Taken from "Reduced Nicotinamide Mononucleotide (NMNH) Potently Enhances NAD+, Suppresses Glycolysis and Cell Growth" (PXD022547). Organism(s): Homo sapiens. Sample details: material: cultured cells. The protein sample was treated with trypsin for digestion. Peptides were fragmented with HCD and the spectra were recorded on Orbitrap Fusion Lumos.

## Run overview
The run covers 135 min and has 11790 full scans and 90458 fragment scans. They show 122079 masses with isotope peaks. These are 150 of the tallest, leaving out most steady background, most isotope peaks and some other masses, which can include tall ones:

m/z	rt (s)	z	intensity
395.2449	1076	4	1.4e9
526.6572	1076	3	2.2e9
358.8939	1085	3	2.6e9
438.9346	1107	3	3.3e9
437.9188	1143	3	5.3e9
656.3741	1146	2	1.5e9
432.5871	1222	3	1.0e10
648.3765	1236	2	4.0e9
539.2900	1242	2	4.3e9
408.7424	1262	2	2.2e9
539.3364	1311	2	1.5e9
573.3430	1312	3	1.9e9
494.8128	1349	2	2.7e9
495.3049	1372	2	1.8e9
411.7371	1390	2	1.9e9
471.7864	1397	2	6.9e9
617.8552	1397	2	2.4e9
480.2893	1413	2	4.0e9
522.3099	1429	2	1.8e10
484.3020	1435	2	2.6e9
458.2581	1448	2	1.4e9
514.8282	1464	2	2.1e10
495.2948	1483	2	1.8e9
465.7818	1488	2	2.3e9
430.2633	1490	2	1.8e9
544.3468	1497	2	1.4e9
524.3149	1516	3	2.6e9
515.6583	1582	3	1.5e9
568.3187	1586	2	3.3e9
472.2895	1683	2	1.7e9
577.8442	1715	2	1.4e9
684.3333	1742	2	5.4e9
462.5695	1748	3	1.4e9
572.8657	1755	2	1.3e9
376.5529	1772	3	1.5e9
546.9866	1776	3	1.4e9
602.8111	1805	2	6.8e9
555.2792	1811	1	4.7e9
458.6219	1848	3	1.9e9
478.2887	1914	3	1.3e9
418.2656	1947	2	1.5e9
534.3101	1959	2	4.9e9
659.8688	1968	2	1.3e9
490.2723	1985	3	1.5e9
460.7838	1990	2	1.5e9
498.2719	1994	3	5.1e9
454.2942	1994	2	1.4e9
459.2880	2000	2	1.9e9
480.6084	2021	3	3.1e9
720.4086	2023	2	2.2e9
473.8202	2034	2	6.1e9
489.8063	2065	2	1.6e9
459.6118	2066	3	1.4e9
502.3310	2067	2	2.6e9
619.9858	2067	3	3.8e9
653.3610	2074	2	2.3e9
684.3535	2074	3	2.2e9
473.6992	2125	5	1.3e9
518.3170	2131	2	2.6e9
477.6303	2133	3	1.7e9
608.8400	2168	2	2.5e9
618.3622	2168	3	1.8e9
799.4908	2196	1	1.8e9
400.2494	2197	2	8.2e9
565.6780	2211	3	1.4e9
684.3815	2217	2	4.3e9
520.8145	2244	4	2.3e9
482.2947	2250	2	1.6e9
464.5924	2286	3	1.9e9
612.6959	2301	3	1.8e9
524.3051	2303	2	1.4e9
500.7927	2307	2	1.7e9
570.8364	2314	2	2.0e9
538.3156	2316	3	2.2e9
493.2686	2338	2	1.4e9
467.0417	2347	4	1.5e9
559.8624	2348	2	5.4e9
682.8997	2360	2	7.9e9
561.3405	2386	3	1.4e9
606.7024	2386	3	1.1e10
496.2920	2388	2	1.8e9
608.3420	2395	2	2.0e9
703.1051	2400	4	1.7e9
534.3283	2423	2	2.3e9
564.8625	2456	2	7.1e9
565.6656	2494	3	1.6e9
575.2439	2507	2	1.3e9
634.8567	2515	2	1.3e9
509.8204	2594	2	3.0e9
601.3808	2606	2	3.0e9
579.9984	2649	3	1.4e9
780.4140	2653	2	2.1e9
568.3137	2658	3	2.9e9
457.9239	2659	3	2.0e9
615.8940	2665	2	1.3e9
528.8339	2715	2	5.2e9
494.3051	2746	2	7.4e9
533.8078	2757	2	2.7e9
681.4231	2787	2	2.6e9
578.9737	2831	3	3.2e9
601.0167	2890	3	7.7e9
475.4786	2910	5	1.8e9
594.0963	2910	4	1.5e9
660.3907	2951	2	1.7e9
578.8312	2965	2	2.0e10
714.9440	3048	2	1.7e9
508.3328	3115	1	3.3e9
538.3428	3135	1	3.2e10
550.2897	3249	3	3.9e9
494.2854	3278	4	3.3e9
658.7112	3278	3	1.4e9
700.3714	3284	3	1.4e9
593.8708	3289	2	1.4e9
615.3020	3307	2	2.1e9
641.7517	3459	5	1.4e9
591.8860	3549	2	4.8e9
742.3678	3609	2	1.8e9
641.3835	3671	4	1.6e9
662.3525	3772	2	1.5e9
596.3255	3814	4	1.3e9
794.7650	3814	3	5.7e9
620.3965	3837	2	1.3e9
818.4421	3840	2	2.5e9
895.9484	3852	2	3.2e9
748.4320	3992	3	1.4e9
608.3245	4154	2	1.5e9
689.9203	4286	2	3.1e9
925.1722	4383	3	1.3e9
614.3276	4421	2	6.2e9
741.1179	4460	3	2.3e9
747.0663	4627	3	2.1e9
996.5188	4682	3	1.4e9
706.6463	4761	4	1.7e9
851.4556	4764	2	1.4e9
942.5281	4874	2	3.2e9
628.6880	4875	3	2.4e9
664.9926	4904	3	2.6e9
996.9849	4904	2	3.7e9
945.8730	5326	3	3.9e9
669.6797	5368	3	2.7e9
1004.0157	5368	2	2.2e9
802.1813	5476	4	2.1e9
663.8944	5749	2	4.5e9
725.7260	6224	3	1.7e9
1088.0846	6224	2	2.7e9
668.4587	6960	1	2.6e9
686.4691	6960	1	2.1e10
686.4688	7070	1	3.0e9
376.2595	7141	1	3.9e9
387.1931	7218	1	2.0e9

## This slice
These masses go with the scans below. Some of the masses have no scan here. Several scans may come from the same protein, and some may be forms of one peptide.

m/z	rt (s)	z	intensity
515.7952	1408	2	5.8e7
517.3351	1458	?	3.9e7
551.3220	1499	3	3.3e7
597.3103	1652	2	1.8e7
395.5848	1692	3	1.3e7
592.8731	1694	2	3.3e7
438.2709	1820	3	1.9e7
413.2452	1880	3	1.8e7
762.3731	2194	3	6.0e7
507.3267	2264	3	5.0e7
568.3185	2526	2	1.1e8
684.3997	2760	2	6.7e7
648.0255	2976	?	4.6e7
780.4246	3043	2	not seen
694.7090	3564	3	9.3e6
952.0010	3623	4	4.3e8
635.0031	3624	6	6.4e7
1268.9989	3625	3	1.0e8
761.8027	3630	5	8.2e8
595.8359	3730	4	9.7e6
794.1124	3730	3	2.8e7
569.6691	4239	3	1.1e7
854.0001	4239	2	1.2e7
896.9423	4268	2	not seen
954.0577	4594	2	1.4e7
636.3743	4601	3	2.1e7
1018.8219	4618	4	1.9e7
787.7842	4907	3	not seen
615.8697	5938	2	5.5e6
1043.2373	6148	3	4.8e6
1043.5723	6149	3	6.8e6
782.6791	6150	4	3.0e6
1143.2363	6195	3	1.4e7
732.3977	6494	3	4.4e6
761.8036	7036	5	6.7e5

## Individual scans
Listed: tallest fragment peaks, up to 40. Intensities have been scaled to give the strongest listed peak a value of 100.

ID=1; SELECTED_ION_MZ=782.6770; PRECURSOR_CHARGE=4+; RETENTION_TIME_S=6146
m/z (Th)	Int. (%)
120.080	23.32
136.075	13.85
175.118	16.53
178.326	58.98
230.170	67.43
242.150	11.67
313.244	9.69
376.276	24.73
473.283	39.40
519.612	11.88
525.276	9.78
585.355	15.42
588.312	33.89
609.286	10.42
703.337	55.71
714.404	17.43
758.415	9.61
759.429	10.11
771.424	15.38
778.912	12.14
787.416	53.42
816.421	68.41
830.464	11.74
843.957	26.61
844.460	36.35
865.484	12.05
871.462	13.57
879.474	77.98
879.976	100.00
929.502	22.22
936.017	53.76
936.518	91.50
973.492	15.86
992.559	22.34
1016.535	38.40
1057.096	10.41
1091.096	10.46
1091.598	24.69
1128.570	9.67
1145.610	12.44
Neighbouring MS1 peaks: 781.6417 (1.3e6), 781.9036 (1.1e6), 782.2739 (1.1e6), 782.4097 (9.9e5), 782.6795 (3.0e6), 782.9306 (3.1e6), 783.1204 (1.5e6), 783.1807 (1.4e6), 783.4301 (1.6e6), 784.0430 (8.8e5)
Annotation:
175.118  y(1) +R
473.283  y(4) +ANL
588.312  y(5) +D
703.337  y(6) +D
816.421  y(7) +L
929.502  y(8) +L
1016.535  y(9) +S
585.355  b(3) +[TMT6plex]-LNQ
714.404  b(4) +E
771.424  b(5) +G
787.416  b(10)++
843.957  b(11)++ +I
879.474  b(12)++ +A
936.017  b(13)++ +L
992.559  b(14)++ +L
1091.096  b(16)-H2O++
1091.598  b(16)-NH3++
242.150  LQ internal
230.170  intact tag
844.460  b(11)++ isotope
879.976  b(12)++ isotope
936.518  b(13)++ isotope
Top hit: [TMT6plex]-LNQEGSDNEK[TMT6plex]IALLQSLLDDANLR
Est. probability: 99%

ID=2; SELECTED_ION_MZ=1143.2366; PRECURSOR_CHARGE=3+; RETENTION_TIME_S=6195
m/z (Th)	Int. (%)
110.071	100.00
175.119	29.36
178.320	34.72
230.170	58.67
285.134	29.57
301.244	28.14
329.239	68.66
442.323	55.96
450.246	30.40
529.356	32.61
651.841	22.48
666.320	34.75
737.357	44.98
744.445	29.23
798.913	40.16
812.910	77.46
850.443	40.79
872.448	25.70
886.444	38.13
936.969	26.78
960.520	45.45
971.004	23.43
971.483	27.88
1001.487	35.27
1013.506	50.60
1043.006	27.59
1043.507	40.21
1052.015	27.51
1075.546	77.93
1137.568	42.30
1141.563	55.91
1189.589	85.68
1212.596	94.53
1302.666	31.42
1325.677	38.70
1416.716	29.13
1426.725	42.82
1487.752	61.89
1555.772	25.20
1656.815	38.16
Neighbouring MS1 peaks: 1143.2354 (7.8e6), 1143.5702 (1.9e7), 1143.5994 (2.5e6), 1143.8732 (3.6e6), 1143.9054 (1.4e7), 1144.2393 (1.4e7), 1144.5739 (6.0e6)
Annotation:
175.119  y(1) +R
450.246  y(3) +FQ
666.320  y(5) +SE
737.357  y(6) +A
850.443  y(7) +L
1013.506  y(8) +Y
1141.563  y(9) +Q
1212.596  y(10) +A
1325.677  y(11) +L
1426.725  y(12) +T
1555.772  y(13) +E
1656.815  y(14) +T
329.239  b(1) +[TMT6plex]-V
442.323  b(2) +L
529.356  b(3) +S
744.445  b(5) +TN
960.520  b(7) +TD
1075.546  b(8) +D
1189.589  b(9) +N
1302.666  b(10) +I
1416.716  b(12) +GG
1487.752  b(13) +A
812.910  b(14)++ +H
886.444  b(15)++ +F
936.969  b(16)++ +T
1001.487  b(17)++ +E
1052.015  b(18)++ +T
1043.006  b(18)-H2O++
1043.507  b(18)-NH3++
301.244  a(1)
1137.568  parent-NH3+++
285.134  HF internal
110.071  H immonium
230.170  intact tag
Top hit: [TMT6plex]-VLSTNTDDNIGGAHFTETLAQYLASEFQR
Est. probability: 99%

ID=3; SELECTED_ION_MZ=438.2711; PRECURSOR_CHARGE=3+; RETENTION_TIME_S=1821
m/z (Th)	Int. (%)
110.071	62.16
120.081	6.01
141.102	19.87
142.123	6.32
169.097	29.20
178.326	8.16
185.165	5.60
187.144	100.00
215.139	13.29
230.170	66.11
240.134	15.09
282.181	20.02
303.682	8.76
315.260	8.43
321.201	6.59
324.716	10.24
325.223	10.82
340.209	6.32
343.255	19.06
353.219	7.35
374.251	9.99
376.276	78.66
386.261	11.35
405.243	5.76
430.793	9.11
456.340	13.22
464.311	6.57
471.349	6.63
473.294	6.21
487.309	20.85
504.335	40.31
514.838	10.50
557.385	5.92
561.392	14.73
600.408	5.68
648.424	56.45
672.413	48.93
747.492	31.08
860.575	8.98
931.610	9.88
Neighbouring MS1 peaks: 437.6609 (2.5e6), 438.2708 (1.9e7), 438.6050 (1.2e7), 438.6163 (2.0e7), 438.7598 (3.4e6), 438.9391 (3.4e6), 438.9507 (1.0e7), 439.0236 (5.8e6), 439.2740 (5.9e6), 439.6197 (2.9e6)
Annotation:
376.276  y(1) +K[TMT6plex]
504.335  y(2) +Q
321.201  y(3)++ +H
343.255  b(1) +[TMT6plex]-I
456.340  b(2) +L
557.385  b(3) +T
672.413  b(4) +D
405.243  b(5)++ +H
487.309  y(2)-NH3
315.260  a(1)
110.071  H immonium
230.170  intact tag
Top hit: [TMT6plex]-ILTDHQK[TMT6plex]
Est. probability: 99%

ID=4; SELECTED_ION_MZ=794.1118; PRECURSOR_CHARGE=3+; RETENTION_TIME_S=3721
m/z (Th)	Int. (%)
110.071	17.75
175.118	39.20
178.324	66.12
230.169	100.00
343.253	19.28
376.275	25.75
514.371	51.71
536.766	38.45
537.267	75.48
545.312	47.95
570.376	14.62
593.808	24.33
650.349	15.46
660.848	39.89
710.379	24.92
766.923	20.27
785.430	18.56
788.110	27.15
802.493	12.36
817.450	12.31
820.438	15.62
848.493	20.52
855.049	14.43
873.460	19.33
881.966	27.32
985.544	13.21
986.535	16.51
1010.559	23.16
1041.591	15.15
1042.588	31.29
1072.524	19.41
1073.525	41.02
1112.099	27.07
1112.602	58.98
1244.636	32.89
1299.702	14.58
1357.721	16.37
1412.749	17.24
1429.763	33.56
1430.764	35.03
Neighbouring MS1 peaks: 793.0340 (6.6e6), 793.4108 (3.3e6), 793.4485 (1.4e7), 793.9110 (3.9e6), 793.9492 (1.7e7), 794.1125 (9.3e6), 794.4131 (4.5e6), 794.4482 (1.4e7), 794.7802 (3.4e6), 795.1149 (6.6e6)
Annotation:
376.275  y(1) +K[TMT6plex]
848.493  y(5)
802.493  y(10)++
1010.559  y(14)++
660.848  b(8)++
710.379  b(9)++ +V
766.923  b(10)++ +I
817.450  b(11)++ +T
881.966  b(12)++ +E
873.460  b(12)-NH3++
788.110  parent-H2O+++
230.169  intact tag
Top hit: [TMT6plex]-MTGEEGK[TMT6plex]EVITEIEK[TMT6plex]
Est. probability: 99%

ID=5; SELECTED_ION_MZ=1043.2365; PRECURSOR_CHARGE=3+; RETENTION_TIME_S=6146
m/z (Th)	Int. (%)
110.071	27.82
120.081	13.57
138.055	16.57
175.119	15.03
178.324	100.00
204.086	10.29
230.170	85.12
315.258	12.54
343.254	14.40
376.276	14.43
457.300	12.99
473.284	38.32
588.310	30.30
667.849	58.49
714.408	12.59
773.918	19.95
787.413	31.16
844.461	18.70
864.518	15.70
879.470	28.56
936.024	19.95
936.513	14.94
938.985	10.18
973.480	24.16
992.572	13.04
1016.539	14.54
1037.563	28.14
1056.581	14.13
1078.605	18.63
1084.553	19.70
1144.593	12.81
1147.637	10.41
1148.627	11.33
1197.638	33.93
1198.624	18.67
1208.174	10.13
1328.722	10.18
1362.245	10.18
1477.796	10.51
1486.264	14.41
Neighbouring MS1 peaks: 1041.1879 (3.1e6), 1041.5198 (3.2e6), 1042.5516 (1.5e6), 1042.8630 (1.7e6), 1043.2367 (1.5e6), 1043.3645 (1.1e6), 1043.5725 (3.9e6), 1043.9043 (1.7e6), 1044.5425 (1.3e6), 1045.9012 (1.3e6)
Same neutral mass as scan 1, at another charge and at about the same time. Recurring here: that scan's b(10)++, b(12)++, b(13)++, b(14)++, y(1), y(4), y(5) and y(9).
Annotation:
175.119  y(1) +R
473.284  y(4) +ANL
588.310  y(5) +D
1016.539  y(9)
1144.593  y(10) +Q
343.254  b(1) +[TMT6plex]-L
457.300  b(2) +N
714.408  b(4) +QE
973.480  b(7) +GSD
787.413  b(10)++ +NEK[TMT6plex]
879.470  b(12)++ +IA
936.024  b(13)++ +L
992.572  b(14)++ +L
1056.581  b(15)++ +Q
1147.637  b(17)-H2O++
315.258  a(1)
1037.563  parent-NH3+++
230.170  intact tag
Top hit: [TMT6plex]-LNQEGSDNEK[TMT6plex]IALLQSLLDDANLR
Est. probability: 99%

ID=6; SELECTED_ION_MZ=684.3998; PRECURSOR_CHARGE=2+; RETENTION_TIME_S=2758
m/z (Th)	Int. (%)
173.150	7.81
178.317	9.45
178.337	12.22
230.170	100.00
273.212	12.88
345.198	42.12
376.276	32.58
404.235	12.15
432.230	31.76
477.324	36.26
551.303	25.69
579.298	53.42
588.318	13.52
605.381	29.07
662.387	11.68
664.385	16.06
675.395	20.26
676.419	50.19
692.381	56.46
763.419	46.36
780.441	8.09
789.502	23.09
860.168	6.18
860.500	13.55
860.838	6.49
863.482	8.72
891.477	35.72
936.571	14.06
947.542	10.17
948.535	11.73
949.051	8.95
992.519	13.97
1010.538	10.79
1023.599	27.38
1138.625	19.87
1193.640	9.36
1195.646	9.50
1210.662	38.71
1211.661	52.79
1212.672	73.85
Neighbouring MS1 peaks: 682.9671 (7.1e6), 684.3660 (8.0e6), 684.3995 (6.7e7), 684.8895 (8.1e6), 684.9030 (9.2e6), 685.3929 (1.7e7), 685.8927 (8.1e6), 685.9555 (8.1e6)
Annotation:
376.276  y(1) +K[TMT6plex]
477.324  y(2) +T
605.381  y(3) +Q
676.419  y(4) +A
789.502  y(5) +L
936.571  y(6) +F
1023.599  y(7) +S
345.198  b(1) +[TMT6plex]-D
432.230  b(2) +S
579.298  b(3) +F
692.381  b(4) +L
763.419  b(5) +A
891.477  b(6) +Q
992.519  b(7) +T
404.235  a(2)
551.303  a(3)
664.385  a(4)
863.482  a(6)
675.395  parent-H2O++
230.170  intact tag
Top hit: [TMT6plex]-DSFLAQTK[TMT6plex]
Est. probability: 99%

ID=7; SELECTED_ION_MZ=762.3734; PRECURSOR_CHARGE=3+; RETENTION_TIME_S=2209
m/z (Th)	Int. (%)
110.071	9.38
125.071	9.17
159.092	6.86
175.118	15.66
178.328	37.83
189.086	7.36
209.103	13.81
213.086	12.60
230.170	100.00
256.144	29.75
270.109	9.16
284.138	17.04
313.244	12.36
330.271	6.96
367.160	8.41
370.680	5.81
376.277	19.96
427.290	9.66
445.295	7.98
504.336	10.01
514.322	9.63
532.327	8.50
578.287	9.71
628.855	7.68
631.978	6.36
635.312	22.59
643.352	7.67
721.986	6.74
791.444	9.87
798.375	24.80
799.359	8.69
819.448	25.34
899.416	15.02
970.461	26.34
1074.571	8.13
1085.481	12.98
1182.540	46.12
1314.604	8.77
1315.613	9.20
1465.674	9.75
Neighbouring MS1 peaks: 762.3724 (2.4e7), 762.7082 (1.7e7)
Annotation: -
Top hit: not identified

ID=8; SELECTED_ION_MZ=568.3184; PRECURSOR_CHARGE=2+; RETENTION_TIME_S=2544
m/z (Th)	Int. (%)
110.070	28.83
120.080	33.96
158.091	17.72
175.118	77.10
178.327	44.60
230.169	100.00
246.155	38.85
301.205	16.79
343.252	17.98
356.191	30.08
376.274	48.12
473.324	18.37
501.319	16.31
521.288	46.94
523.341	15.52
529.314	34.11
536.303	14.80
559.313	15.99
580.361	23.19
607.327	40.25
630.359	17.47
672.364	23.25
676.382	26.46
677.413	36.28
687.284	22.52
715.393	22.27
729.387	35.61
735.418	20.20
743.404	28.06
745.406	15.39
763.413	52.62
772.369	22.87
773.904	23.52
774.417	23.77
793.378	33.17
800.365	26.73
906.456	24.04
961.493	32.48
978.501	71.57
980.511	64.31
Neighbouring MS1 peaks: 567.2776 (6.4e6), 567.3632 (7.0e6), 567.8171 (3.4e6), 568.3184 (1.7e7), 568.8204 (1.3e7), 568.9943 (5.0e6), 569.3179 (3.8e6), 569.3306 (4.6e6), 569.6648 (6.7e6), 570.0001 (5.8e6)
Annotation:
175.118  y(1) +R
246.155  y(2) +A
301.205  b(1) +[TMT6plex]-A
743.404  b(5)
158.091  y(1)-NH3
559.313  parent-H2O++
120.080  F immonium
230.169  intact tag
Top hit: [TMT6plex]-AIEEAFAR
Est. probability: 99%

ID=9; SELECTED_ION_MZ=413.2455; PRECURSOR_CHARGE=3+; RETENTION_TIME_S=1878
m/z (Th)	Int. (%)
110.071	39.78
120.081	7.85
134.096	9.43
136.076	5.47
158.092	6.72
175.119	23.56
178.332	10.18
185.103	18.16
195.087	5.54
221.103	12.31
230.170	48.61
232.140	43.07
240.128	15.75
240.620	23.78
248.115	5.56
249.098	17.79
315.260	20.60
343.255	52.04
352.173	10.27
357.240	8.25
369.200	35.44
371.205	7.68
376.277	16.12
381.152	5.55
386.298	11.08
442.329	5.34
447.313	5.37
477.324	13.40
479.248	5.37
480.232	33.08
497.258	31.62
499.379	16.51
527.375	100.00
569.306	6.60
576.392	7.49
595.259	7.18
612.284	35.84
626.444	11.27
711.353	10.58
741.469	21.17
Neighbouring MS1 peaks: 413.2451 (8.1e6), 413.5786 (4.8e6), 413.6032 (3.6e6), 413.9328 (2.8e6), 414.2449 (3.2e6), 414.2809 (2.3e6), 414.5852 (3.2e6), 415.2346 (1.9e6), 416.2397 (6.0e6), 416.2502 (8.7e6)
Annotation:
175.119  y(1) +R
232.140  y(2) +G
369.200  y(3) +H
185.103  y(3)++
497.258  y(4) +Q
612.284  y(5) +D
711.353  y(6) +V
343.255  b(1) +[TMT6plex]-I
527.375  b(3) +AL
626.444  b(4) +V
741.469  b(5) +D
158.092  y(1)-NH3
352.173  y(3)-NH3
479.248  y(4)-H2O
480.232  y(4)-NH3
240.620  y(4)-NH3++
595.259  y(5)-NH3
315.260  a(1)
386.298  a(2)
499.379  a(3)
195.087  HG internal
381.152  DQH internal
110.071  H immonium
230.170  intact tag
Top hit: [TMT6plex]-IALVDQHGR
Est. probability: 99%

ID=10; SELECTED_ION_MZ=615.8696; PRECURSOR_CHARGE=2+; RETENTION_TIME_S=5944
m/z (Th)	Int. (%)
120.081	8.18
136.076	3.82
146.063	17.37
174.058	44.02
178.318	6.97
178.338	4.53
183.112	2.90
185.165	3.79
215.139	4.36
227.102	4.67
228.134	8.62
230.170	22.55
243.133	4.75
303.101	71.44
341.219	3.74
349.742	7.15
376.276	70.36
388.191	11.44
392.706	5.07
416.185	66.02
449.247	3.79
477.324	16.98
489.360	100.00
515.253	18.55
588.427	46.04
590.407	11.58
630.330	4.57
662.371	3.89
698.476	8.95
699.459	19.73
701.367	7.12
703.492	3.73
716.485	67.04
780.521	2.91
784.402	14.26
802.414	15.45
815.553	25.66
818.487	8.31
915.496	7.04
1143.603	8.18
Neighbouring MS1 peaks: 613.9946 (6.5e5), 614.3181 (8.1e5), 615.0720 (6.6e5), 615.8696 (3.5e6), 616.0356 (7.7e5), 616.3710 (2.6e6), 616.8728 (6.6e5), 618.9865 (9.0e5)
Annotation:
376.276  y(1) +K[TMT6plex]
489.360  y(2) +L
588.427  y(3) +V
716.485  y(4) +Q
815.553  y(5) +V
174.058  b(1) +[Acetyl]-M
303.101  b(2) +E
416.185  b(3) +L
515.253  b(4) +V
698.476  y(4)-H2O
699.459  y(4)-NH3
146.063  a(1)
388.191  a(3)
215.139  EL-CO internal
228.134  VQ internal
243.133  EL internal
341.219  LVQ internal
230.170  intact tag
Top hit: [Acetyl]-MELVQVLK[TMT6plex]
Est. probability: 99%

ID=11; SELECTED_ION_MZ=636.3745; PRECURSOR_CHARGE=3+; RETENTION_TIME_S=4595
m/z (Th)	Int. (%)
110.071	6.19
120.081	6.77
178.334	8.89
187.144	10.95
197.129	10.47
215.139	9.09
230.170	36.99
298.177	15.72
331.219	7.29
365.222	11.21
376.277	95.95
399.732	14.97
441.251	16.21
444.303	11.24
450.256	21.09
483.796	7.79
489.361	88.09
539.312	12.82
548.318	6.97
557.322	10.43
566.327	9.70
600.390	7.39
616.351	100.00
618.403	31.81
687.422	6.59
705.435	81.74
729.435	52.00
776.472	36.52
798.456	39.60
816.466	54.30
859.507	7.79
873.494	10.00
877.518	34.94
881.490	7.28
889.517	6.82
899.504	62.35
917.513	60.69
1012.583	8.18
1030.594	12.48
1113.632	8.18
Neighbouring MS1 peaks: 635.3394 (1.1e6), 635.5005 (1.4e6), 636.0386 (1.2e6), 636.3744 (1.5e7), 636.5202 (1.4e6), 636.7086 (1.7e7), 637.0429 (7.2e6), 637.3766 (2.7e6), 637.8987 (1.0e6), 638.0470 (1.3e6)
Annotation:
376.277  y(1) +K[TMT6plex]
489.361  y(2) +I
618.403  y(3) +E
705.435  y(4) +S
776.472  y(5) +A
877.518  y(6) +T
331.219  b(1) +[TMT6plex]-T
444.303  b(2) +I
616.351  b(4) +GD
729.435  b(5) +L
816.466  b(6) +S
917.513  b(7) +T
1030.594  b(8) +L
600.390  y(3)-H2O
687.422  y(4)-H2O
859.507  y(6)-H2O
798.456  b(6)-H2O
899.504  b(7)-H2O
1012.583  b(8)-H2O
1113.632  b(9)-H2O
889.517  a(7)
187.144  TL-CO internal
197.129  TL-H2O internal
215.139  TL internal
230.170  intact tag
Top hit: [TMT6plex]-TIGDLSTLTASEIK[TMT6plex]
Est. probability: 99%

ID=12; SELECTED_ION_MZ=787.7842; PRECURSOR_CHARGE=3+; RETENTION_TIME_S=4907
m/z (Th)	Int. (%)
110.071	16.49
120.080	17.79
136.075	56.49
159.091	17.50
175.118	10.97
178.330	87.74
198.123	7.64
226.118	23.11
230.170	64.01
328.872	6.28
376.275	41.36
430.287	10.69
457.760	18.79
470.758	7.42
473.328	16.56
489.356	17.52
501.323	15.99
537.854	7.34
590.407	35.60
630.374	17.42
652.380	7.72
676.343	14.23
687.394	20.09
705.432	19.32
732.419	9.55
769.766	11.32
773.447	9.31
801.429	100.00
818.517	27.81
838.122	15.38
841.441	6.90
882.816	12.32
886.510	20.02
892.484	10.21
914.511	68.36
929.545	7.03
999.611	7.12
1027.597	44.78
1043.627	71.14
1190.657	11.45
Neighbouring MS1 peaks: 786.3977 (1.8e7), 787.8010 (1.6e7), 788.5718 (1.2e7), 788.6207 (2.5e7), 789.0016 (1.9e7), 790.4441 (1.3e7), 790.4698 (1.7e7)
Annotation:
376.275  y(1) +K[TMT6plex]
489.356  y(2) +L
590.407  y(3) +T
705.432  y(4) +D
818.517  y(5) +L
1043.627  y(7) +PQ
430.287  b(2) +[TMT6plex]-SL
501.323  b(3) +A
687.394  b(5) +EG
801.429  b(6) +N
914.511  b(7) +L
1027.597  b(8) +L
1190.657  b(9) +Y
929.545  y(6)-NH3
473.328  a(3)
198.123  QP-CO internal
226.118  QP internal
136.075  Y immonium
230.170  intact tag
Top hit: [TMT6plex]-SLAEGNLLYQPQLDTLK[TMT6plex]
Est. probability: 99%

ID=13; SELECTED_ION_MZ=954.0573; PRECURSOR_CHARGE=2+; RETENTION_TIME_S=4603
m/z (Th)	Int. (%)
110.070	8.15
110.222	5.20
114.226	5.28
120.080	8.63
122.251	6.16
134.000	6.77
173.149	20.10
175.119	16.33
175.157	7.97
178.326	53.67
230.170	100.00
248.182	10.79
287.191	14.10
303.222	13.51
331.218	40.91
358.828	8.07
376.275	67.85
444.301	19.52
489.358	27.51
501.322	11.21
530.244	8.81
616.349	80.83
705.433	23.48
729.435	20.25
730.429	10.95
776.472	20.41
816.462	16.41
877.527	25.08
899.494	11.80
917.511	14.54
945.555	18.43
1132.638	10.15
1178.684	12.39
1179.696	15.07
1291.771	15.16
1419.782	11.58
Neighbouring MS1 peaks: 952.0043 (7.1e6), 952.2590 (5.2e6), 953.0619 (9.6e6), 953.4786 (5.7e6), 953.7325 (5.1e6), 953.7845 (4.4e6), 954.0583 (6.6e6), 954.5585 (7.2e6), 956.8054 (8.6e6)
Same neutral mass as scan 11, at another charge and at about the same time. Recurring here: scan 11's b(5), b(6), b(7), y(1), y(2), y(4), y(5) and y(6).
Annotation:
376.275  y(1) +K[TMT6plex]
489.358  y(2) +I
705.433  y(4) +SE
776.472  y(5) +A
877.527  y(6) +T
1178.684  y(9) +STL
1291.771  y(10) +L
331.218  b(1) +[TMT6plex]-T
444.301  b(2) +I
501.322  b(3) +G
616.349  b(4) +D
729.435  b(5) +L
816.462  b(6) +S
917.511  b(7) +T
899.494  b(7)-H2O
303.222  a(1)
230.170  intact tag
1179.696  y(9) isotope
Top hit: [TMT6plex]-TIGDLSTLTASEIK[TMT6plex]
Est. probability: 99%

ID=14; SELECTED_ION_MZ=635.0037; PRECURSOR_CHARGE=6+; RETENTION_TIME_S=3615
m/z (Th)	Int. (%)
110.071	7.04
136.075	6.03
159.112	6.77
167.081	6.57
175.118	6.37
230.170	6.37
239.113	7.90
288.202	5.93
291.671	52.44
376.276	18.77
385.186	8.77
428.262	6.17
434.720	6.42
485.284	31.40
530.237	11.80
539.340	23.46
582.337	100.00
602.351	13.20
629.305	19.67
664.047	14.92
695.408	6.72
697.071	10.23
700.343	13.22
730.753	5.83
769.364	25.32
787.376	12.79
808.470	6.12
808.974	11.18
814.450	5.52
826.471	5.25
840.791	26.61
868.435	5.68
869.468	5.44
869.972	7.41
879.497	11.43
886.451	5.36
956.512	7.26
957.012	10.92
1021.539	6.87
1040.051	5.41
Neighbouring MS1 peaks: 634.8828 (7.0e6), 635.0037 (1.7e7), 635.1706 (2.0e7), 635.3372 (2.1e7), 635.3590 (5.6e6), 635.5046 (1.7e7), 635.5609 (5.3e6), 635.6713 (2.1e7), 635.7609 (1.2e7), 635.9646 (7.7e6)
Annotation:
175.118  y(1) +R
428.262  y(4) +GPV
485.284  y(5) +G
582.337  y(6) +P
291.671  y(6)++
879.497  y(9) +PSI
239.113  b(2) +HT
530.237  b(5) +FSG
629.305  b(6) +V
700.343  b(7) +A
787.376  b(8) +S
886.451  b(9) +V
769.364  b(8)-H2O
385.186  b(8)-H2O++
868.435  b(9)-H2O
434.720  b(9)-H2O++
110.071  H immonium
230.170  intact tag
Top hit: HTFSGVASVESSSGEAFHVGK[TMT6plex]TPIVGQPSIPGGPVR
Est. probability: 90%

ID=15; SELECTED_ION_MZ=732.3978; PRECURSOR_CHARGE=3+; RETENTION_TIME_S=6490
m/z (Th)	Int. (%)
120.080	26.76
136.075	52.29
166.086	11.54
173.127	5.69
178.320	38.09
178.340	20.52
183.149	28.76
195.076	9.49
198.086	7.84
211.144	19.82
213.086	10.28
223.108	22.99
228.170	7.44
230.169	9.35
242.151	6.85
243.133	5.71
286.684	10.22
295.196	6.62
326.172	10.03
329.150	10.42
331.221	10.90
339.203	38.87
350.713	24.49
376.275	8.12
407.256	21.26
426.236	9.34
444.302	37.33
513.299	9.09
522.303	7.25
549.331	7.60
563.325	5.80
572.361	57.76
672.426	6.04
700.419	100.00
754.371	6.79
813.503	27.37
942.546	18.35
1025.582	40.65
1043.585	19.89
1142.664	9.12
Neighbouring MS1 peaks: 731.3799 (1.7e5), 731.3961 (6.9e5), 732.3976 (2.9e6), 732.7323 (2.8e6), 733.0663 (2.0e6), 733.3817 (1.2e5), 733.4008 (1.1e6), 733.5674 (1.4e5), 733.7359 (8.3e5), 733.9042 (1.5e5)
Annotation:
166.086  y(1) +F
329.150  y(2) +Y
754.371  y(6)
331.221  b(1) +[TMT6plex]-T
444.302  b(2) +I
572.361  b(3) +Q
700.419  b(4) +Q
813.503  b(5) +L
942.546  b(6) +E
1043.585  b(7) +T
1142.664  b(8) +V
1025.582  b(7)-H2O
672.426  a(4)
183.149  PL-CO internal
211.144  PL internal
242.151  IQ internal
243.133  LE internal
339.203  PLQ internal
426.236  PLQS internal
120.080  F immonium
136.075  Y immonium
230.169  intact tag
Top hit: [TMT6plex]-TIQQLETVLGEPLQSYF
Est. probability: 99%

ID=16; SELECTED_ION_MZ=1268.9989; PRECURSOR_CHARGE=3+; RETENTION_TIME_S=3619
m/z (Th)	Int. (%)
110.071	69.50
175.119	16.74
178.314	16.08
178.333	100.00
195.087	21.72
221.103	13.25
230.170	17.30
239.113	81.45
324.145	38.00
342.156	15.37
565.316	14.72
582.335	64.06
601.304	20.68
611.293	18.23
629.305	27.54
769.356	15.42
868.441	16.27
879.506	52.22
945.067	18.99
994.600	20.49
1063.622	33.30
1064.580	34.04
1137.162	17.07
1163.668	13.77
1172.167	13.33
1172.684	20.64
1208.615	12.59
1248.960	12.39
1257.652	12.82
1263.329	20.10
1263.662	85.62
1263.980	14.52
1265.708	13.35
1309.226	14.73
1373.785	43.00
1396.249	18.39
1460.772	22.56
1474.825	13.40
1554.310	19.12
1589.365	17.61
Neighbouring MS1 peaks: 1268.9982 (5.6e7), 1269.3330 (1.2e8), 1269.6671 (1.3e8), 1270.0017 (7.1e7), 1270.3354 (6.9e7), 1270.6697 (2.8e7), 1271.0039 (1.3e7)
Same neutral mass as scan 14, at another charge and at about the same time. Shared peaks include scan 14's b(2), b(6), y(1), y(6) and y(9).
Annotation:
175.119  y(1) +R
582.335  y(6)
879.506  y(9) +PSI
1064.580  y(11) +GQ
1163.668  y(12) +V
1373.785  y(14) +PI
1474.825  y(15) +T
945.067  y(17)++ +GK[TMT6plex]
994.600  y(18)++ +V
1172.167  y(21)++ +AFH
239.113  b(2) +HT
629.305  b(6)
565.316  y(6)-NH3
221.103  b(2)-H2O
611.293  b(6)-H2O
769.356  b(8)-H2O
868.441  b(9)-H2O
1263.329  parent-NH3+++
110.071  H immonium
230.170  intact tag
1263.662  parent-NH3+++ isotope
Top hit: HTFSGVASVESSSGEAFHVGK[TMT6plex]TPIVGQPSIPGGPVR
Est. probability: 90%

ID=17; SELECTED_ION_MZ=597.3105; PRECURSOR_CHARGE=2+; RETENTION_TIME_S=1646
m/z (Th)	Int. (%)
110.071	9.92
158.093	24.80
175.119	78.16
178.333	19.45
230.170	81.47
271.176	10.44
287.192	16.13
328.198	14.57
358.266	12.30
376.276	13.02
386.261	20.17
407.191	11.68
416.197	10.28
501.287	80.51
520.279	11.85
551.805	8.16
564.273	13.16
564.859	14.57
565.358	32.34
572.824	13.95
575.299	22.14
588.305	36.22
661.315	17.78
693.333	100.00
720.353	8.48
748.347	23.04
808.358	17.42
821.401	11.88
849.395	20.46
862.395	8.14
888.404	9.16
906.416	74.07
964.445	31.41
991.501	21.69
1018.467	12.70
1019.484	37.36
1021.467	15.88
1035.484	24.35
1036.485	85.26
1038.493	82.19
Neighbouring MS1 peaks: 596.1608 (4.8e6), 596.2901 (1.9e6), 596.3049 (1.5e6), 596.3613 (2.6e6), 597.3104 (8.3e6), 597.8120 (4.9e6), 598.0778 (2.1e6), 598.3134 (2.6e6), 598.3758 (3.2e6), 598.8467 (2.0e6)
Annotation:
175.119  y(1) +R
693.333  y(6)
808.358  y(7) +D
287.192  b(1) +[TMT6plex]-G
386.261  b(2) +V
501.287  b(3) +D
661.315  b(4) +C[Carbamidomethyl]
748.347  b(5) +S
849.395  b(6) +T
906.416  b(7) +G
158.093  y(1)-NH3
271.176  y(2)-NH3
328.198  y(3)-NH3
888.404  b(7)-H2O
358.266  a(2)
720.353  a(5)
821.401  a(6)
588.305  parent-H2O++
230.170  intact tag
Top hit: [TMT6plex]-GVDC[Carbamidomethyl]STGLR
Est. probability: 99%

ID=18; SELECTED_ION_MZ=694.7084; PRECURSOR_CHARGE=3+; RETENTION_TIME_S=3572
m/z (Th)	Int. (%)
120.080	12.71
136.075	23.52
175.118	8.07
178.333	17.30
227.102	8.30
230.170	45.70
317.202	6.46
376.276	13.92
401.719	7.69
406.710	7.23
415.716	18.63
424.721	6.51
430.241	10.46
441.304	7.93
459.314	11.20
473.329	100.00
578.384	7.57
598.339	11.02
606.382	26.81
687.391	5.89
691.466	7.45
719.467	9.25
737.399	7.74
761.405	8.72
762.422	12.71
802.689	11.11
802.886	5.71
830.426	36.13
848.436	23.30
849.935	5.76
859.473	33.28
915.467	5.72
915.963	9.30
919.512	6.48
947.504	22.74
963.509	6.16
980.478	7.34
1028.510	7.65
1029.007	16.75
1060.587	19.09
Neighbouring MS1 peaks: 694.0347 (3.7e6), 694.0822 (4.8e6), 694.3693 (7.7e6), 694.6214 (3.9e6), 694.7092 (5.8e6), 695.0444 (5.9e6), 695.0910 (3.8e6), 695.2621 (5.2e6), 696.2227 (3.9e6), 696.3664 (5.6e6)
Annotation:
376.276  y(1) +K[TMT6plex]
473.329  y(2) +P
762.422  y(5) +SSD
859.473  y(6) +P
430.241  y(6)++
317.202  b(1) +[TMT6plex]-S
598.339  b(4) +PPS
761.405  b(5) +Y
848.436  b(6) +S
947.504  b(7) +V
1060.587  b(8) +L
830.426  b(6)-H2O
919.512  a(7)
136.075  Y immonium
230.170  intact tag
Top hit: [TMT6plex]-SPPSYSVLYPSSDPK[TMT6plex]
Est. probability: 99%

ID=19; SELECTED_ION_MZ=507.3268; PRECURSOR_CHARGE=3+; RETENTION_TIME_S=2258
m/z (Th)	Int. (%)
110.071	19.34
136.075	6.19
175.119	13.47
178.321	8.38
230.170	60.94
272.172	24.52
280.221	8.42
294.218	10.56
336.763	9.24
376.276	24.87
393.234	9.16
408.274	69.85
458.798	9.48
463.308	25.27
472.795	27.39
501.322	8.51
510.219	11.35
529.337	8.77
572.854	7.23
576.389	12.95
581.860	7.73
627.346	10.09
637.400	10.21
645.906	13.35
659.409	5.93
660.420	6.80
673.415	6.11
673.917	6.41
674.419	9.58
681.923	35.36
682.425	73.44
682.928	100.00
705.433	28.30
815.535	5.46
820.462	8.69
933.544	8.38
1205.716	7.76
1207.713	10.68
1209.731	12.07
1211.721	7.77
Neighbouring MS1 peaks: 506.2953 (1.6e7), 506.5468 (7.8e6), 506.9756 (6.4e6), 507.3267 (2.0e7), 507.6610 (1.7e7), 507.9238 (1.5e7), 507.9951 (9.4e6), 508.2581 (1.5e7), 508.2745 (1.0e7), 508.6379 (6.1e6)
Annotation:
376.276  y(1) +K[TMT6plex]
576.389  y(3) +VT
705.433  y(4) +E
933.544  y(6) +VE
294.218  b(1)++ +[TMT6plex]-K[TMT6plex]
815.535  b(3) +VE
408.274  b(3)++
472.795  b(4)++ +E
572.854  b(6)++ +VT
501.322  parent-H2O+++
230.170  intact tag
Top hit: [TMT6plex]-K[TMT6plex]VEEVTK[TMT6plex]
Est. probability: 25%
Next best: [TMT6plex]-K[TMT6plex]IDEISK[TMT6plex] 20%; [TMT6plex]-K[TMT6plex]IEDISK[TMT6plex] 15%

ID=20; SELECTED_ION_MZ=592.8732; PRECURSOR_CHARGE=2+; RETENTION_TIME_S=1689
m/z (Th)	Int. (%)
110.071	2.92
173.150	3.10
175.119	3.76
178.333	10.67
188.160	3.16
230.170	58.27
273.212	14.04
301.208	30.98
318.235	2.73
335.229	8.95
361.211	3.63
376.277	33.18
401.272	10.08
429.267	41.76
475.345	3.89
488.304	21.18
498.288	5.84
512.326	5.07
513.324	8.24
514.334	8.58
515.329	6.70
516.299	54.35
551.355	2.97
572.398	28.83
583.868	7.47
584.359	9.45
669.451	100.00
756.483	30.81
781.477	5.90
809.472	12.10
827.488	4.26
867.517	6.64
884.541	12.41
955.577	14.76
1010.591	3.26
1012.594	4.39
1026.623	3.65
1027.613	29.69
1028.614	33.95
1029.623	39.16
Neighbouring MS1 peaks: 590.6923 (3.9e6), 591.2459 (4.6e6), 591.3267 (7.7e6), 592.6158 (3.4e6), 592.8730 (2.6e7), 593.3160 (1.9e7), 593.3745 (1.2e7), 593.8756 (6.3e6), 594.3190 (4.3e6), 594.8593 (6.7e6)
Annotation:
376.277  y(1) +K[TMT6plex]
475.345  y(2) +V
572.398  y(3) +P
669.451  y(4) +P
335.229  y(4)++
756.483  y(5) +S
884.541  y(6) +Q
301.208  b(1) +[TMT6plex]-A
429.267  b(2) +Q
516.299  b(3) +S
809.472  b(6) +PPV
867.517  y(6)-NH3
498.288  b(3)-H2O
273.212  a(1)
401.272  a(2)
488.304  a(3)
781.477  a(6)
583.868  parent-H2O++
584.359  parent-NH3++
230.170  intact tag
Top hit: [TMT6plex]-AQSPPVK[TMT6plex]
Est. probability: 99%

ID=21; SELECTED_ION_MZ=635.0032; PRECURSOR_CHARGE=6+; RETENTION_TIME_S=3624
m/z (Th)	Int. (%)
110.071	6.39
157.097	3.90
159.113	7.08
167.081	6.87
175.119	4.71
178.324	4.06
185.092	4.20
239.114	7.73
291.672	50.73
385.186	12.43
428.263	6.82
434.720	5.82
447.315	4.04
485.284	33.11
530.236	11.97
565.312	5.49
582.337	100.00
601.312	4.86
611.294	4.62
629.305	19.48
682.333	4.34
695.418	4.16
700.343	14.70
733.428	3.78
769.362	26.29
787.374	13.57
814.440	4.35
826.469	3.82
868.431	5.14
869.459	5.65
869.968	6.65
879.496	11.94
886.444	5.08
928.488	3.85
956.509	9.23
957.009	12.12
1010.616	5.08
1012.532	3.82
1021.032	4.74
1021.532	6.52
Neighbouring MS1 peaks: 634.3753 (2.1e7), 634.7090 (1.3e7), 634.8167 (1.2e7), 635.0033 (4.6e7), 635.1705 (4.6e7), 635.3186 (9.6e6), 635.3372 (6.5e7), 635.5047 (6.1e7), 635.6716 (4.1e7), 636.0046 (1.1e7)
The same neutral mass as scan 16, at another charge and at about the same time. Shared peaks include scan 16's b(2), b(6), y(1) and y(6).
Annotation:
175.119  y(1) +R
428.263  y(4) +GPV
485.284  y(5) +G
582.337  y(6) +P
291.672  y(6)++
695.418  y(7) +I
239.114  b(2) +HT
530.236  b(5) +FSG
629.305  b(6) +V
700.343  b(7) +A
787.374  b(8) +S
886.444  b(9) +V
565.312  y(6)-NH3
611.294  b(6)-H2O
682.333  b(7)-H2O
769.362  b(8)-H2O
385.186  b(8)-H2O++
868.431  b(9)-H2O
434.720  b(9)-H2O++
601.312  a(6)
157.097  GV internal
167.081  PS-H2O internal
185.092  PS internal
110.071  H immonium
Top hit: HTFSGVASVESSSGEAFHVGK[TMT6plex]TPIVGQPSIPGGPVR
Est. probability: 90%

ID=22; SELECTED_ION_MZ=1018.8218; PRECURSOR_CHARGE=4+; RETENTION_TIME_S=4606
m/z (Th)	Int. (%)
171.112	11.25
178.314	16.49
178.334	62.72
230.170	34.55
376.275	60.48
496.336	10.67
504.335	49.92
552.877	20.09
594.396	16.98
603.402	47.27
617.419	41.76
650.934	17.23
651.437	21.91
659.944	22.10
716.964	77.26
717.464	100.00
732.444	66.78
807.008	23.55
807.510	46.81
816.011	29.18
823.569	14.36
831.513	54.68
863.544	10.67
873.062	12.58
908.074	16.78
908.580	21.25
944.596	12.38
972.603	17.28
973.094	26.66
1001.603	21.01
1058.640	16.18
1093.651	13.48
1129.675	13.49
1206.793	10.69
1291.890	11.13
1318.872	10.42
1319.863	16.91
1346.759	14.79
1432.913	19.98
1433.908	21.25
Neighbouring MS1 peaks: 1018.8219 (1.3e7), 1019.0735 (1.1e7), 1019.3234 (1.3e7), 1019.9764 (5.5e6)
Annotation:
376.275  y(1) +K[TMT6plex]
504.335  y(2) +Q
617.419  y(3) +L
732.444  y(4) +D
831.513  y(5) +V
944.596  y(6) +L
1058.640  y(7) +N
1129.675  y(8) +A
823.569  b(5)
496.336  b(7)++ +PA
552.877  b(8)++ +L
603.402  b(9)++ +T
1318.872  b(10) +I
659.944  b(10)++
1432.913  b(11) +N
716.964  b(11)++
816.011  b(13)++ +PT
908.074  b(15)++ +IA
972.603  b(16)++ +E
594.396  b(3)-NH3
650.934  b(10)-H2O++
651.437  b(10)-NH3++
807.008  b(13)-H2O++
807.510  b(13)-NH3++
863.544  b(14)-H2O++
230.170  intact tag
717.464  b(11)++ isotope
908.580  b(15)++ isotope
1433.908  b(11) isotope
Top hit: RK[TMT6plex]PVLPALTINPTIAEGPSPTSEGASEANLVDLQK[TMT6plex]
Est. probability: 99%

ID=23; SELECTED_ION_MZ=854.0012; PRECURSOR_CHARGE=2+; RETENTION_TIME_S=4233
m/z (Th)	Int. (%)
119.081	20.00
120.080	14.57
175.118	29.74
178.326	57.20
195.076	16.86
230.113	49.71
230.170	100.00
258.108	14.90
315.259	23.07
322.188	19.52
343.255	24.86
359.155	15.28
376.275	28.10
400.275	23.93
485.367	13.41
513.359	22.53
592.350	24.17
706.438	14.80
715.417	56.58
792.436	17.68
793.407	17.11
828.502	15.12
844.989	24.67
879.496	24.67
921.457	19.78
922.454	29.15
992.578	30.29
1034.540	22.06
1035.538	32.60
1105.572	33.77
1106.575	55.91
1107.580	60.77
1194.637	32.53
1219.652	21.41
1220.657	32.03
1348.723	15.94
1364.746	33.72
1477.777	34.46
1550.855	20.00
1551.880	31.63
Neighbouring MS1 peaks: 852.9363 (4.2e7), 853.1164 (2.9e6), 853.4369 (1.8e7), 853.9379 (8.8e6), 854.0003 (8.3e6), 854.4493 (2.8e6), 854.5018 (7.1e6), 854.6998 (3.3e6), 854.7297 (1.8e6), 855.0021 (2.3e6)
Annotation:
376.275  y(1) +K[TMT6plex]
592.350  y(3) +SE
879.496  y(6) +SSL
992.578  y(7) +I
1194.637  y(9) +SD
1364.746  y(11) +GI
343.255  b(1) +[TMT6plex]-I
400.275  b(2) +G
513.359  b(3) +I
715.417  b(5) +SD
828.502  b(6) +I
315.259  a(1)
485.367  a(3)
844.989  parent-H2O++
230.170  intact tag
Top hit: [TMT6plex]-IGISDISSLSEK[TMT6plex]
Est. probability: 99%

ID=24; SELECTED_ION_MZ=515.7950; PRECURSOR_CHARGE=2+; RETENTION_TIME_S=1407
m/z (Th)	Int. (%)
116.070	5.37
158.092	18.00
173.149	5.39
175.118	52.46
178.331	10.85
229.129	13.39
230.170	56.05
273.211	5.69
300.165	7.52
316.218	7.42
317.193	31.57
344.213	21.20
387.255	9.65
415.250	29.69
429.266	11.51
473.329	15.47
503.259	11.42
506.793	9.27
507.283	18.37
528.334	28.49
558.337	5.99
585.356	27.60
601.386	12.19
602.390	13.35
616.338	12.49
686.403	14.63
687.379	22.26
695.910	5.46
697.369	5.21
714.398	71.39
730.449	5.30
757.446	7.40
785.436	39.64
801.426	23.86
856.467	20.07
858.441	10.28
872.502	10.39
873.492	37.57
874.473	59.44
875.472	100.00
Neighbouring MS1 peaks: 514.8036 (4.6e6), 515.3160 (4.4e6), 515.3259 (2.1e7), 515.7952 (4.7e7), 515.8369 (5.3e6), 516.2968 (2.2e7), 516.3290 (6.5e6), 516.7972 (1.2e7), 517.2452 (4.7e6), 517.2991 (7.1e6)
Annotation:
175.118  y(1) +R
317.193  y(3) +AA
503.259  y(5) +GE
616.338  y(6) +L
687.379  y(7) +A
344.213  b(1) +[TMT6plex]-N
415.250  b(2) +A
528.334  b(3) +L
585.356  b(4) +G
714.398  b(5) +E
785.436  b(6) +A
856.467  b(7) +A
158.092  y(1)-NH3
229.129  y(2)-NH3
300.165  y(3)-NH3
697.369  b(5)-NH3
316.218  a(1)
387.255  a(2)
686.403  a(5)
757.446  a(6)
506.793  parent-H2O++
507.283  parent-NH3++
230.170  intact tag
Top hit: [TMT6plex]-NALGEAAR
Est. probability: 99%

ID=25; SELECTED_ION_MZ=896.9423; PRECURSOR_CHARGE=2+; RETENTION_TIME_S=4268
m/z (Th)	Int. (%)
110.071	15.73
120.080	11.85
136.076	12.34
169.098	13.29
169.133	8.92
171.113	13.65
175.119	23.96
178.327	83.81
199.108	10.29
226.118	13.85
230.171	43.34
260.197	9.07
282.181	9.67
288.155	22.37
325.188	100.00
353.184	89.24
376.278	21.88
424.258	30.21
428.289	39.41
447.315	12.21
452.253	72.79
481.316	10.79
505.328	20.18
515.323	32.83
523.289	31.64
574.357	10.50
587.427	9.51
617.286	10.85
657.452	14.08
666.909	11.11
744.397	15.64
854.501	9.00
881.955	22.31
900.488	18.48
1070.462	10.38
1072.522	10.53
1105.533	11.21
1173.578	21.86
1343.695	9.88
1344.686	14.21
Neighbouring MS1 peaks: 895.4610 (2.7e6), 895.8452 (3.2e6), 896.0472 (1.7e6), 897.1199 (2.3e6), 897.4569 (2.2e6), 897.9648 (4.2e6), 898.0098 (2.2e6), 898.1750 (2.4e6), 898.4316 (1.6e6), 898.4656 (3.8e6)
Annotation: -
Top hit: not identified

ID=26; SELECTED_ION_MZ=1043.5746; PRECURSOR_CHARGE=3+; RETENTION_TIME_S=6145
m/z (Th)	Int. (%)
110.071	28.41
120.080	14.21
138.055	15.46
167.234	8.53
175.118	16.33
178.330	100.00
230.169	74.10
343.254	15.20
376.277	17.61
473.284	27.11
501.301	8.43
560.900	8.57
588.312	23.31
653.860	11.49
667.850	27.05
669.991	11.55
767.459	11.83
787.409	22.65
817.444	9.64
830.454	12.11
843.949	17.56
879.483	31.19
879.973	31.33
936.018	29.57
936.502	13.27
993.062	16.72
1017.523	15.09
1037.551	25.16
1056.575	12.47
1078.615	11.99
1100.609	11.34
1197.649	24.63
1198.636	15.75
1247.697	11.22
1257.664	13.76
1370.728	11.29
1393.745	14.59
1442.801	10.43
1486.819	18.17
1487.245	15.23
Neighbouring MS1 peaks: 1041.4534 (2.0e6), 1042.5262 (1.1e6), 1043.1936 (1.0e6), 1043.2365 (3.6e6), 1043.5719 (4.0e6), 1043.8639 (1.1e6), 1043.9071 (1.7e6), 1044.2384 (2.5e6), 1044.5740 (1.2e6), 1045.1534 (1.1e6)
Annotation:
175.118  y(1) +R
473.284  y(4) +ANL
588.312  y(5) +D
1257.664  y(11)
343.254  b(1) +[TMT6plex]-L
787.409  b(10)++
843.949  b(11)++ +I
879.483  b(12)++ +A
936.018  b(13)++ +L
1056.575  b(15)++ +LQ
1198.636  y(20)-H2O++
1037.551  parent-NH3+++
230.169  intact tag
Top hit: [TMT6plex]-LNQEGSDNEK[TMT6plex]IALLQSLLDDANLR as its M+1 isotope
Est. probability: 85%

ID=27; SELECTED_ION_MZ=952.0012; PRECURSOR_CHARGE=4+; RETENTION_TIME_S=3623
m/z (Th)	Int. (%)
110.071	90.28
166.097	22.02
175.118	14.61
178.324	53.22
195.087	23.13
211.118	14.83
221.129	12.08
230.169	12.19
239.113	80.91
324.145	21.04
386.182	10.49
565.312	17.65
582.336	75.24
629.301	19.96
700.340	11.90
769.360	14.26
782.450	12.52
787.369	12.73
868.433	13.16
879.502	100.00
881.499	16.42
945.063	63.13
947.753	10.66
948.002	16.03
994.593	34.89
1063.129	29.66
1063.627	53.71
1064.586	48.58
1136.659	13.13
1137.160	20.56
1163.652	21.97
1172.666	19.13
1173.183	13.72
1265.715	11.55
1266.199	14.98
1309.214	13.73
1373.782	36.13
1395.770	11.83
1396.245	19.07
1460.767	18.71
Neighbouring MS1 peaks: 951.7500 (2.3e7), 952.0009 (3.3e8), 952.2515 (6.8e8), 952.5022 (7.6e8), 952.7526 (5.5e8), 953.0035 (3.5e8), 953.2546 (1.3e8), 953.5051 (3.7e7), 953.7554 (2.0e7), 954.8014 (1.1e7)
The same neutral mass as scan 21, in a different charge state and at about the same time. The peaks in common include that scan's b(2), b(6), b(7), b(8), y(1) and y(6).
Annotation:
175.118  y(1) +R
582.336  y(6)
782.450  y(8) +SI
879.502  y(9) +P
1064.586  y(11) +GQ
1163.652  y(12) +V
1373.782  y(14) +PI
945.063  y(17)++ +GK[TMT6plex]T
994.593  y(18)++ +V
1063.129  y(19)++ +H
1136.659  y(20)++ +F
239.113  b(2) +HT
386.182  b(3) +F
629.301  b(6) +SGV
700.340  b(7) +A
787.369  b(8) +S
565.312  y(6)-NH3
769.360  b(8)-H2O
868.433  b(9)-H2O
211.118  a(2)
947.753  parent-NH3++++
110.071  H immonium
230.169  intact tag
948.002  parent-NH3++++ isotope
1063.627  y(19)++ isotope
1137.160  y(20)++ isotope
Top hit: HTFSGVASVESSSGEAFHVGK[TMT6plex]TPIVGQPSIPGGPVR
Est. probability: 90%

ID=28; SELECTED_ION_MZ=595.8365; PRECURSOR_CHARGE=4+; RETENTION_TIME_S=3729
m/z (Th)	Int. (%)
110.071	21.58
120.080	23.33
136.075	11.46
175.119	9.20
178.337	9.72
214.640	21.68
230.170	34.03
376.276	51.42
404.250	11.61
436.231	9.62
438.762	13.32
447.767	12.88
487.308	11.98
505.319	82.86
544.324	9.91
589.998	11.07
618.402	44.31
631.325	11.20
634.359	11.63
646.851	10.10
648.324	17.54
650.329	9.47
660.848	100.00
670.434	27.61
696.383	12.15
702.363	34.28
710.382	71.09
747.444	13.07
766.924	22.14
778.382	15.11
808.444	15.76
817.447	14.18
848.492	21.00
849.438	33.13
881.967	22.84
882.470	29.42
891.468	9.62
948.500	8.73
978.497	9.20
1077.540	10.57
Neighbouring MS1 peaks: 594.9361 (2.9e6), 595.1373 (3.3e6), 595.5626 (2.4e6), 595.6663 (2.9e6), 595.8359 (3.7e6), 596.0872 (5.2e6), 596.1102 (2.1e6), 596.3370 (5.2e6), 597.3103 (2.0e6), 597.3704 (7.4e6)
The same neutral mass as scan 4, at another charge and at about the same time. Recurring here: scan 4's b(8)++, b(9)++, b(10)++, b(11)++, b(12)++, y(1) and y(5).
Annotation:
376.276  y(1) +K[TMT6plex]
505.319  y(2) +E
618.402  y(3) +I
747.444  y(4) +E
848.492  y(5) +T
648.324  b(4)
660.848  b(8)++
710.382  b(9)++ +V
766.924  b(10)++ +I
817.447  b(11)++ +T
881.967  b(12)++ +E
487.308  y(2)-H2O
808.444  b(11)-H2O++
230.170  intact tag
882.470  b(12)++ isotope
Top hit: [TMT6plex]-MTGEEGK[TMT6plex]EVITEIEK[TMT6plex]
Est. probability: 99%

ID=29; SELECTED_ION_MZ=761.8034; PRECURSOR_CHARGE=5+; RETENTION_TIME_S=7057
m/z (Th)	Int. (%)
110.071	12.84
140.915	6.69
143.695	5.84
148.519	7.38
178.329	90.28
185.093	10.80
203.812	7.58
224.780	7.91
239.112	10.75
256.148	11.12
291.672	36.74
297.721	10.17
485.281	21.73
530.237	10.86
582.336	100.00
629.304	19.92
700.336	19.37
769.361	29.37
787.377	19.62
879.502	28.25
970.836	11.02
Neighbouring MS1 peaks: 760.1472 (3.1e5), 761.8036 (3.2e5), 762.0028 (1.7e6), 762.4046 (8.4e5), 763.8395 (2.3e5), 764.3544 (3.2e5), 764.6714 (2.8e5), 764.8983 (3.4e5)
Same neutral mass as scan 14, at another charge, but 57 min later. The peaks in common include that scan's b(5), b(6), b(7), b(8), y(5), y(6), y(6)++ and y(9).
Annotation:
485.281  y(5)
582.336  y(6) +P
291.672  y(6)++
879.502  y(9) +PSI
239.112  b(2) +HT
530.237  b(5) +FSG
629.304  b(6) +V
700.336  b(7) +A
787.377  b(8) +S
769.361  b(8)-H2O
185.093  PS internal
110.071  H immonium
Top hit: HTFSGVASVESSSGEAFHVGK[TMT6plex]TPIVGQPSIPGGPVR
Est. probability: 60%

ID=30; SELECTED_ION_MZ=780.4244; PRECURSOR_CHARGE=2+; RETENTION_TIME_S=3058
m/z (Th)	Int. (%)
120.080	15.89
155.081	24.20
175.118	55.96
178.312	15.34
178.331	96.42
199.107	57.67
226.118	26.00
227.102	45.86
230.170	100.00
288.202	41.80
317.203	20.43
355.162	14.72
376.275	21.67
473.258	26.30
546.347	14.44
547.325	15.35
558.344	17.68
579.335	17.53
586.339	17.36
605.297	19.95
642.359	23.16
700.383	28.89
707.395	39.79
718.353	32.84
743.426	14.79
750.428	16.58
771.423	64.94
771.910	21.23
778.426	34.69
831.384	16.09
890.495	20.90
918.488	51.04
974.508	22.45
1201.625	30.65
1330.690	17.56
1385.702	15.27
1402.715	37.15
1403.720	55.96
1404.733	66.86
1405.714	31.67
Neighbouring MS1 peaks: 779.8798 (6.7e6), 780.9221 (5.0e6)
Annotation:
175.118  y(1) +R
288.202  y(2) +I
642.359  y(5) +PQE
974.508  y(8) +NAF
1201.625  y(10) +NI
473.258  b(2) +[TMT6plex]-EN
586.339  b(3) +I
700.383  b(4) +N
771.423  b(5) +A
918.488  b(6) +F
1385.702  b(10)
558.344  a(3)
743.426  a(5)
890.495  a(6)
771.910  parent-NH3++
355.162  PQE internal
120.080  F immonium
230.170  intact tag
Top hit: [TMT6plex]-ENINAFPQEIR
Est. probability: 99%

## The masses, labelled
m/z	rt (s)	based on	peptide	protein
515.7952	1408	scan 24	[TMT6plex]-NALGEAAR	HSPA14
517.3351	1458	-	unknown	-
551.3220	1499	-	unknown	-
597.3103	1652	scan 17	[TMT6plex]-GVDC[Carbamidomethyl]STGLR	KIFC3
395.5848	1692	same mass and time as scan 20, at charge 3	[TMT6plex]-AQSPPVK[TMT6plex]	KIFC3
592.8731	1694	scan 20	[TMT6plex]-AQSPPVK[TMT6plex]	KIFC3
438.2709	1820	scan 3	[TMT6plex]-ILTDHQK[TMT6plex]	RIF1
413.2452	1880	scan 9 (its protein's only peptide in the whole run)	[TMT6plex]-IALVDQHGR	ACSF3 (rests on one peptide)
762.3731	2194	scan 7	unknown	-
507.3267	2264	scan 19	[TMT6plex]-K[TMT6plex]VEEVTK[TMT6plex] (only a guess)	-
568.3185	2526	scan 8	[TMT6plex]-AIEEAFAR	KIFC3
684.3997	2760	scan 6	[TMT6plex]-DSFLAQTK[TMT6plex]	RIF1
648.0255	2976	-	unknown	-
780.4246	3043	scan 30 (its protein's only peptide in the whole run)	[TMT6plex]-ENINAFPQEIR	CDPF1 (rests on one peptide)
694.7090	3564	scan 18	[TMT6plex]-SPPSYSVLYPSSDPK[TMT6plex]	SYNPO
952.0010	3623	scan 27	HTFSGVASVESSSGEAFHVGK[TMT6plex]TPIVGQPSIPGGPVR	AHSG of Bos taurus, a contaminant
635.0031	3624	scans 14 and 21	HTFSGVASVESSSGEAFHVGK[TMT6plex]TPIVGQPSIPGGPVR	AHSG of Bos taurus, a contaminant
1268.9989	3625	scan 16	HTFSGVASVESSSGEAFHVGK[TMT6plex]TPIVGQPSIPGGPVR	AHSG of Bos taurus, a contaminant
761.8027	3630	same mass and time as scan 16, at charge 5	HTFSGVASVESSSGEAFHVGK[TMT6plex]TPIVGQPSIPGGPVR	AHSG of Bos taurus, a contaminant
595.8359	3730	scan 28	[TMT6plex]-MTGEEGK[TMT6plex]EVITEIEK[TMT6plex]	RIF1
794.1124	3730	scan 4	[TMT6plex]-MTGEEGK[TMT6plex]EVITEIEK[TMT6plex]	RIF1
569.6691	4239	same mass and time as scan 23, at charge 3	[TMT6plex]-IGISDISSLSEK[TMT6plex]	RIF1
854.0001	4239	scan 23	[TMT6plex]-IGISDISSLSEK[TMT6plex]	RIF1
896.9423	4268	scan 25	unknown	-
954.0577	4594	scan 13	[TMT6plex]-TIGDLSTLTASEIK[TMT6plex]	RIF1
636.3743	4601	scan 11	[TMT6plex]-TIGDLSTLTASEIK[TMT6plex]	RIF1
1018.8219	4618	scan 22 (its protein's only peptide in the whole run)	RK[TMT6plex]PVLPALTINPTIAEGPSPTSEGASEANLVDLQK[TMT6plex]	MAP2K2 (rests on one peptide)
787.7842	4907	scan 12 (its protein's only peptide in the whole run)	[TMT6plex]-SLAEGNLLYQPQLDTLK[TMT6plex]	VPS37B (rests on one peptide)
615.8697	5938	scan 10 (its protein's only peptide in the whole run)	[Acetyl]-MELVQVLK[TMT6plex]	NDUFA12 (rests on one peptide)
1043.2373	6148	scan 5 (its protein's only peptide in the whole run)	[TMT6plex]-LNQEGSDNEK[TMT6plex]IALLQSLLDDANLR	HOOK3 (rests on one peptide)
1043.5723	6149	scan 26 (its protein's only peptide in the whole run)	[TMT6plex]-LNQEGSDNEK[TMT6plex]IALLQSLLDDANLR as its M+1 isotope	HOOK3 (rests on one peptide)
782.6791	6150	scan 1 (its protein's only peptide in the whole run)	[TMT6plex]-LNQEGSDNEK[TMT6plex]IALLQSLLDDANLR	HOOK3 (rests on one peptide)
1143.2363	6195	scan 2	[TMT6plex]-VLSTNTDDNIGGAHFTETLAQYLASEFQR	HSPA14
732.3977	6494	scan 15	[TMT6plex]-TIQQLETVLGEPLQSYF	HEATR1
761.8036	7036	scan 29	HTFSGVASVESSSGEAFHVGK[TMT6plex]TPIVGQPSIPGGPVR (uncertain)	AHSG of Bos taurus, a contaminant, if the peptide is right

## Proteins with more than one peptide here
- Scans 2 and 24: 2 peptides of Heat shock 70 kDa protein 14 (HSPA14, Q0VDF9). These scans cover residues 153-160 and 217-245 of its 509 residues.
- Scans 3, 4, 6, 11, 13, 23 and 28: 5 peptides of Telomere-associated protein RIF1 (RIF1, Q5UIP0). These scans cover residues 37-51, 1007-1014, 1063-1069, 1700-1711 and 2329-2342 of its 2472 residues.
- Scans 8, 17 and 20: 3 peptides of Kinesin-like protein KIFC3 (KIFC3, Q9BVG8). These scans cover residues 249-255, 342-349 and 657-665 of its 833 residues.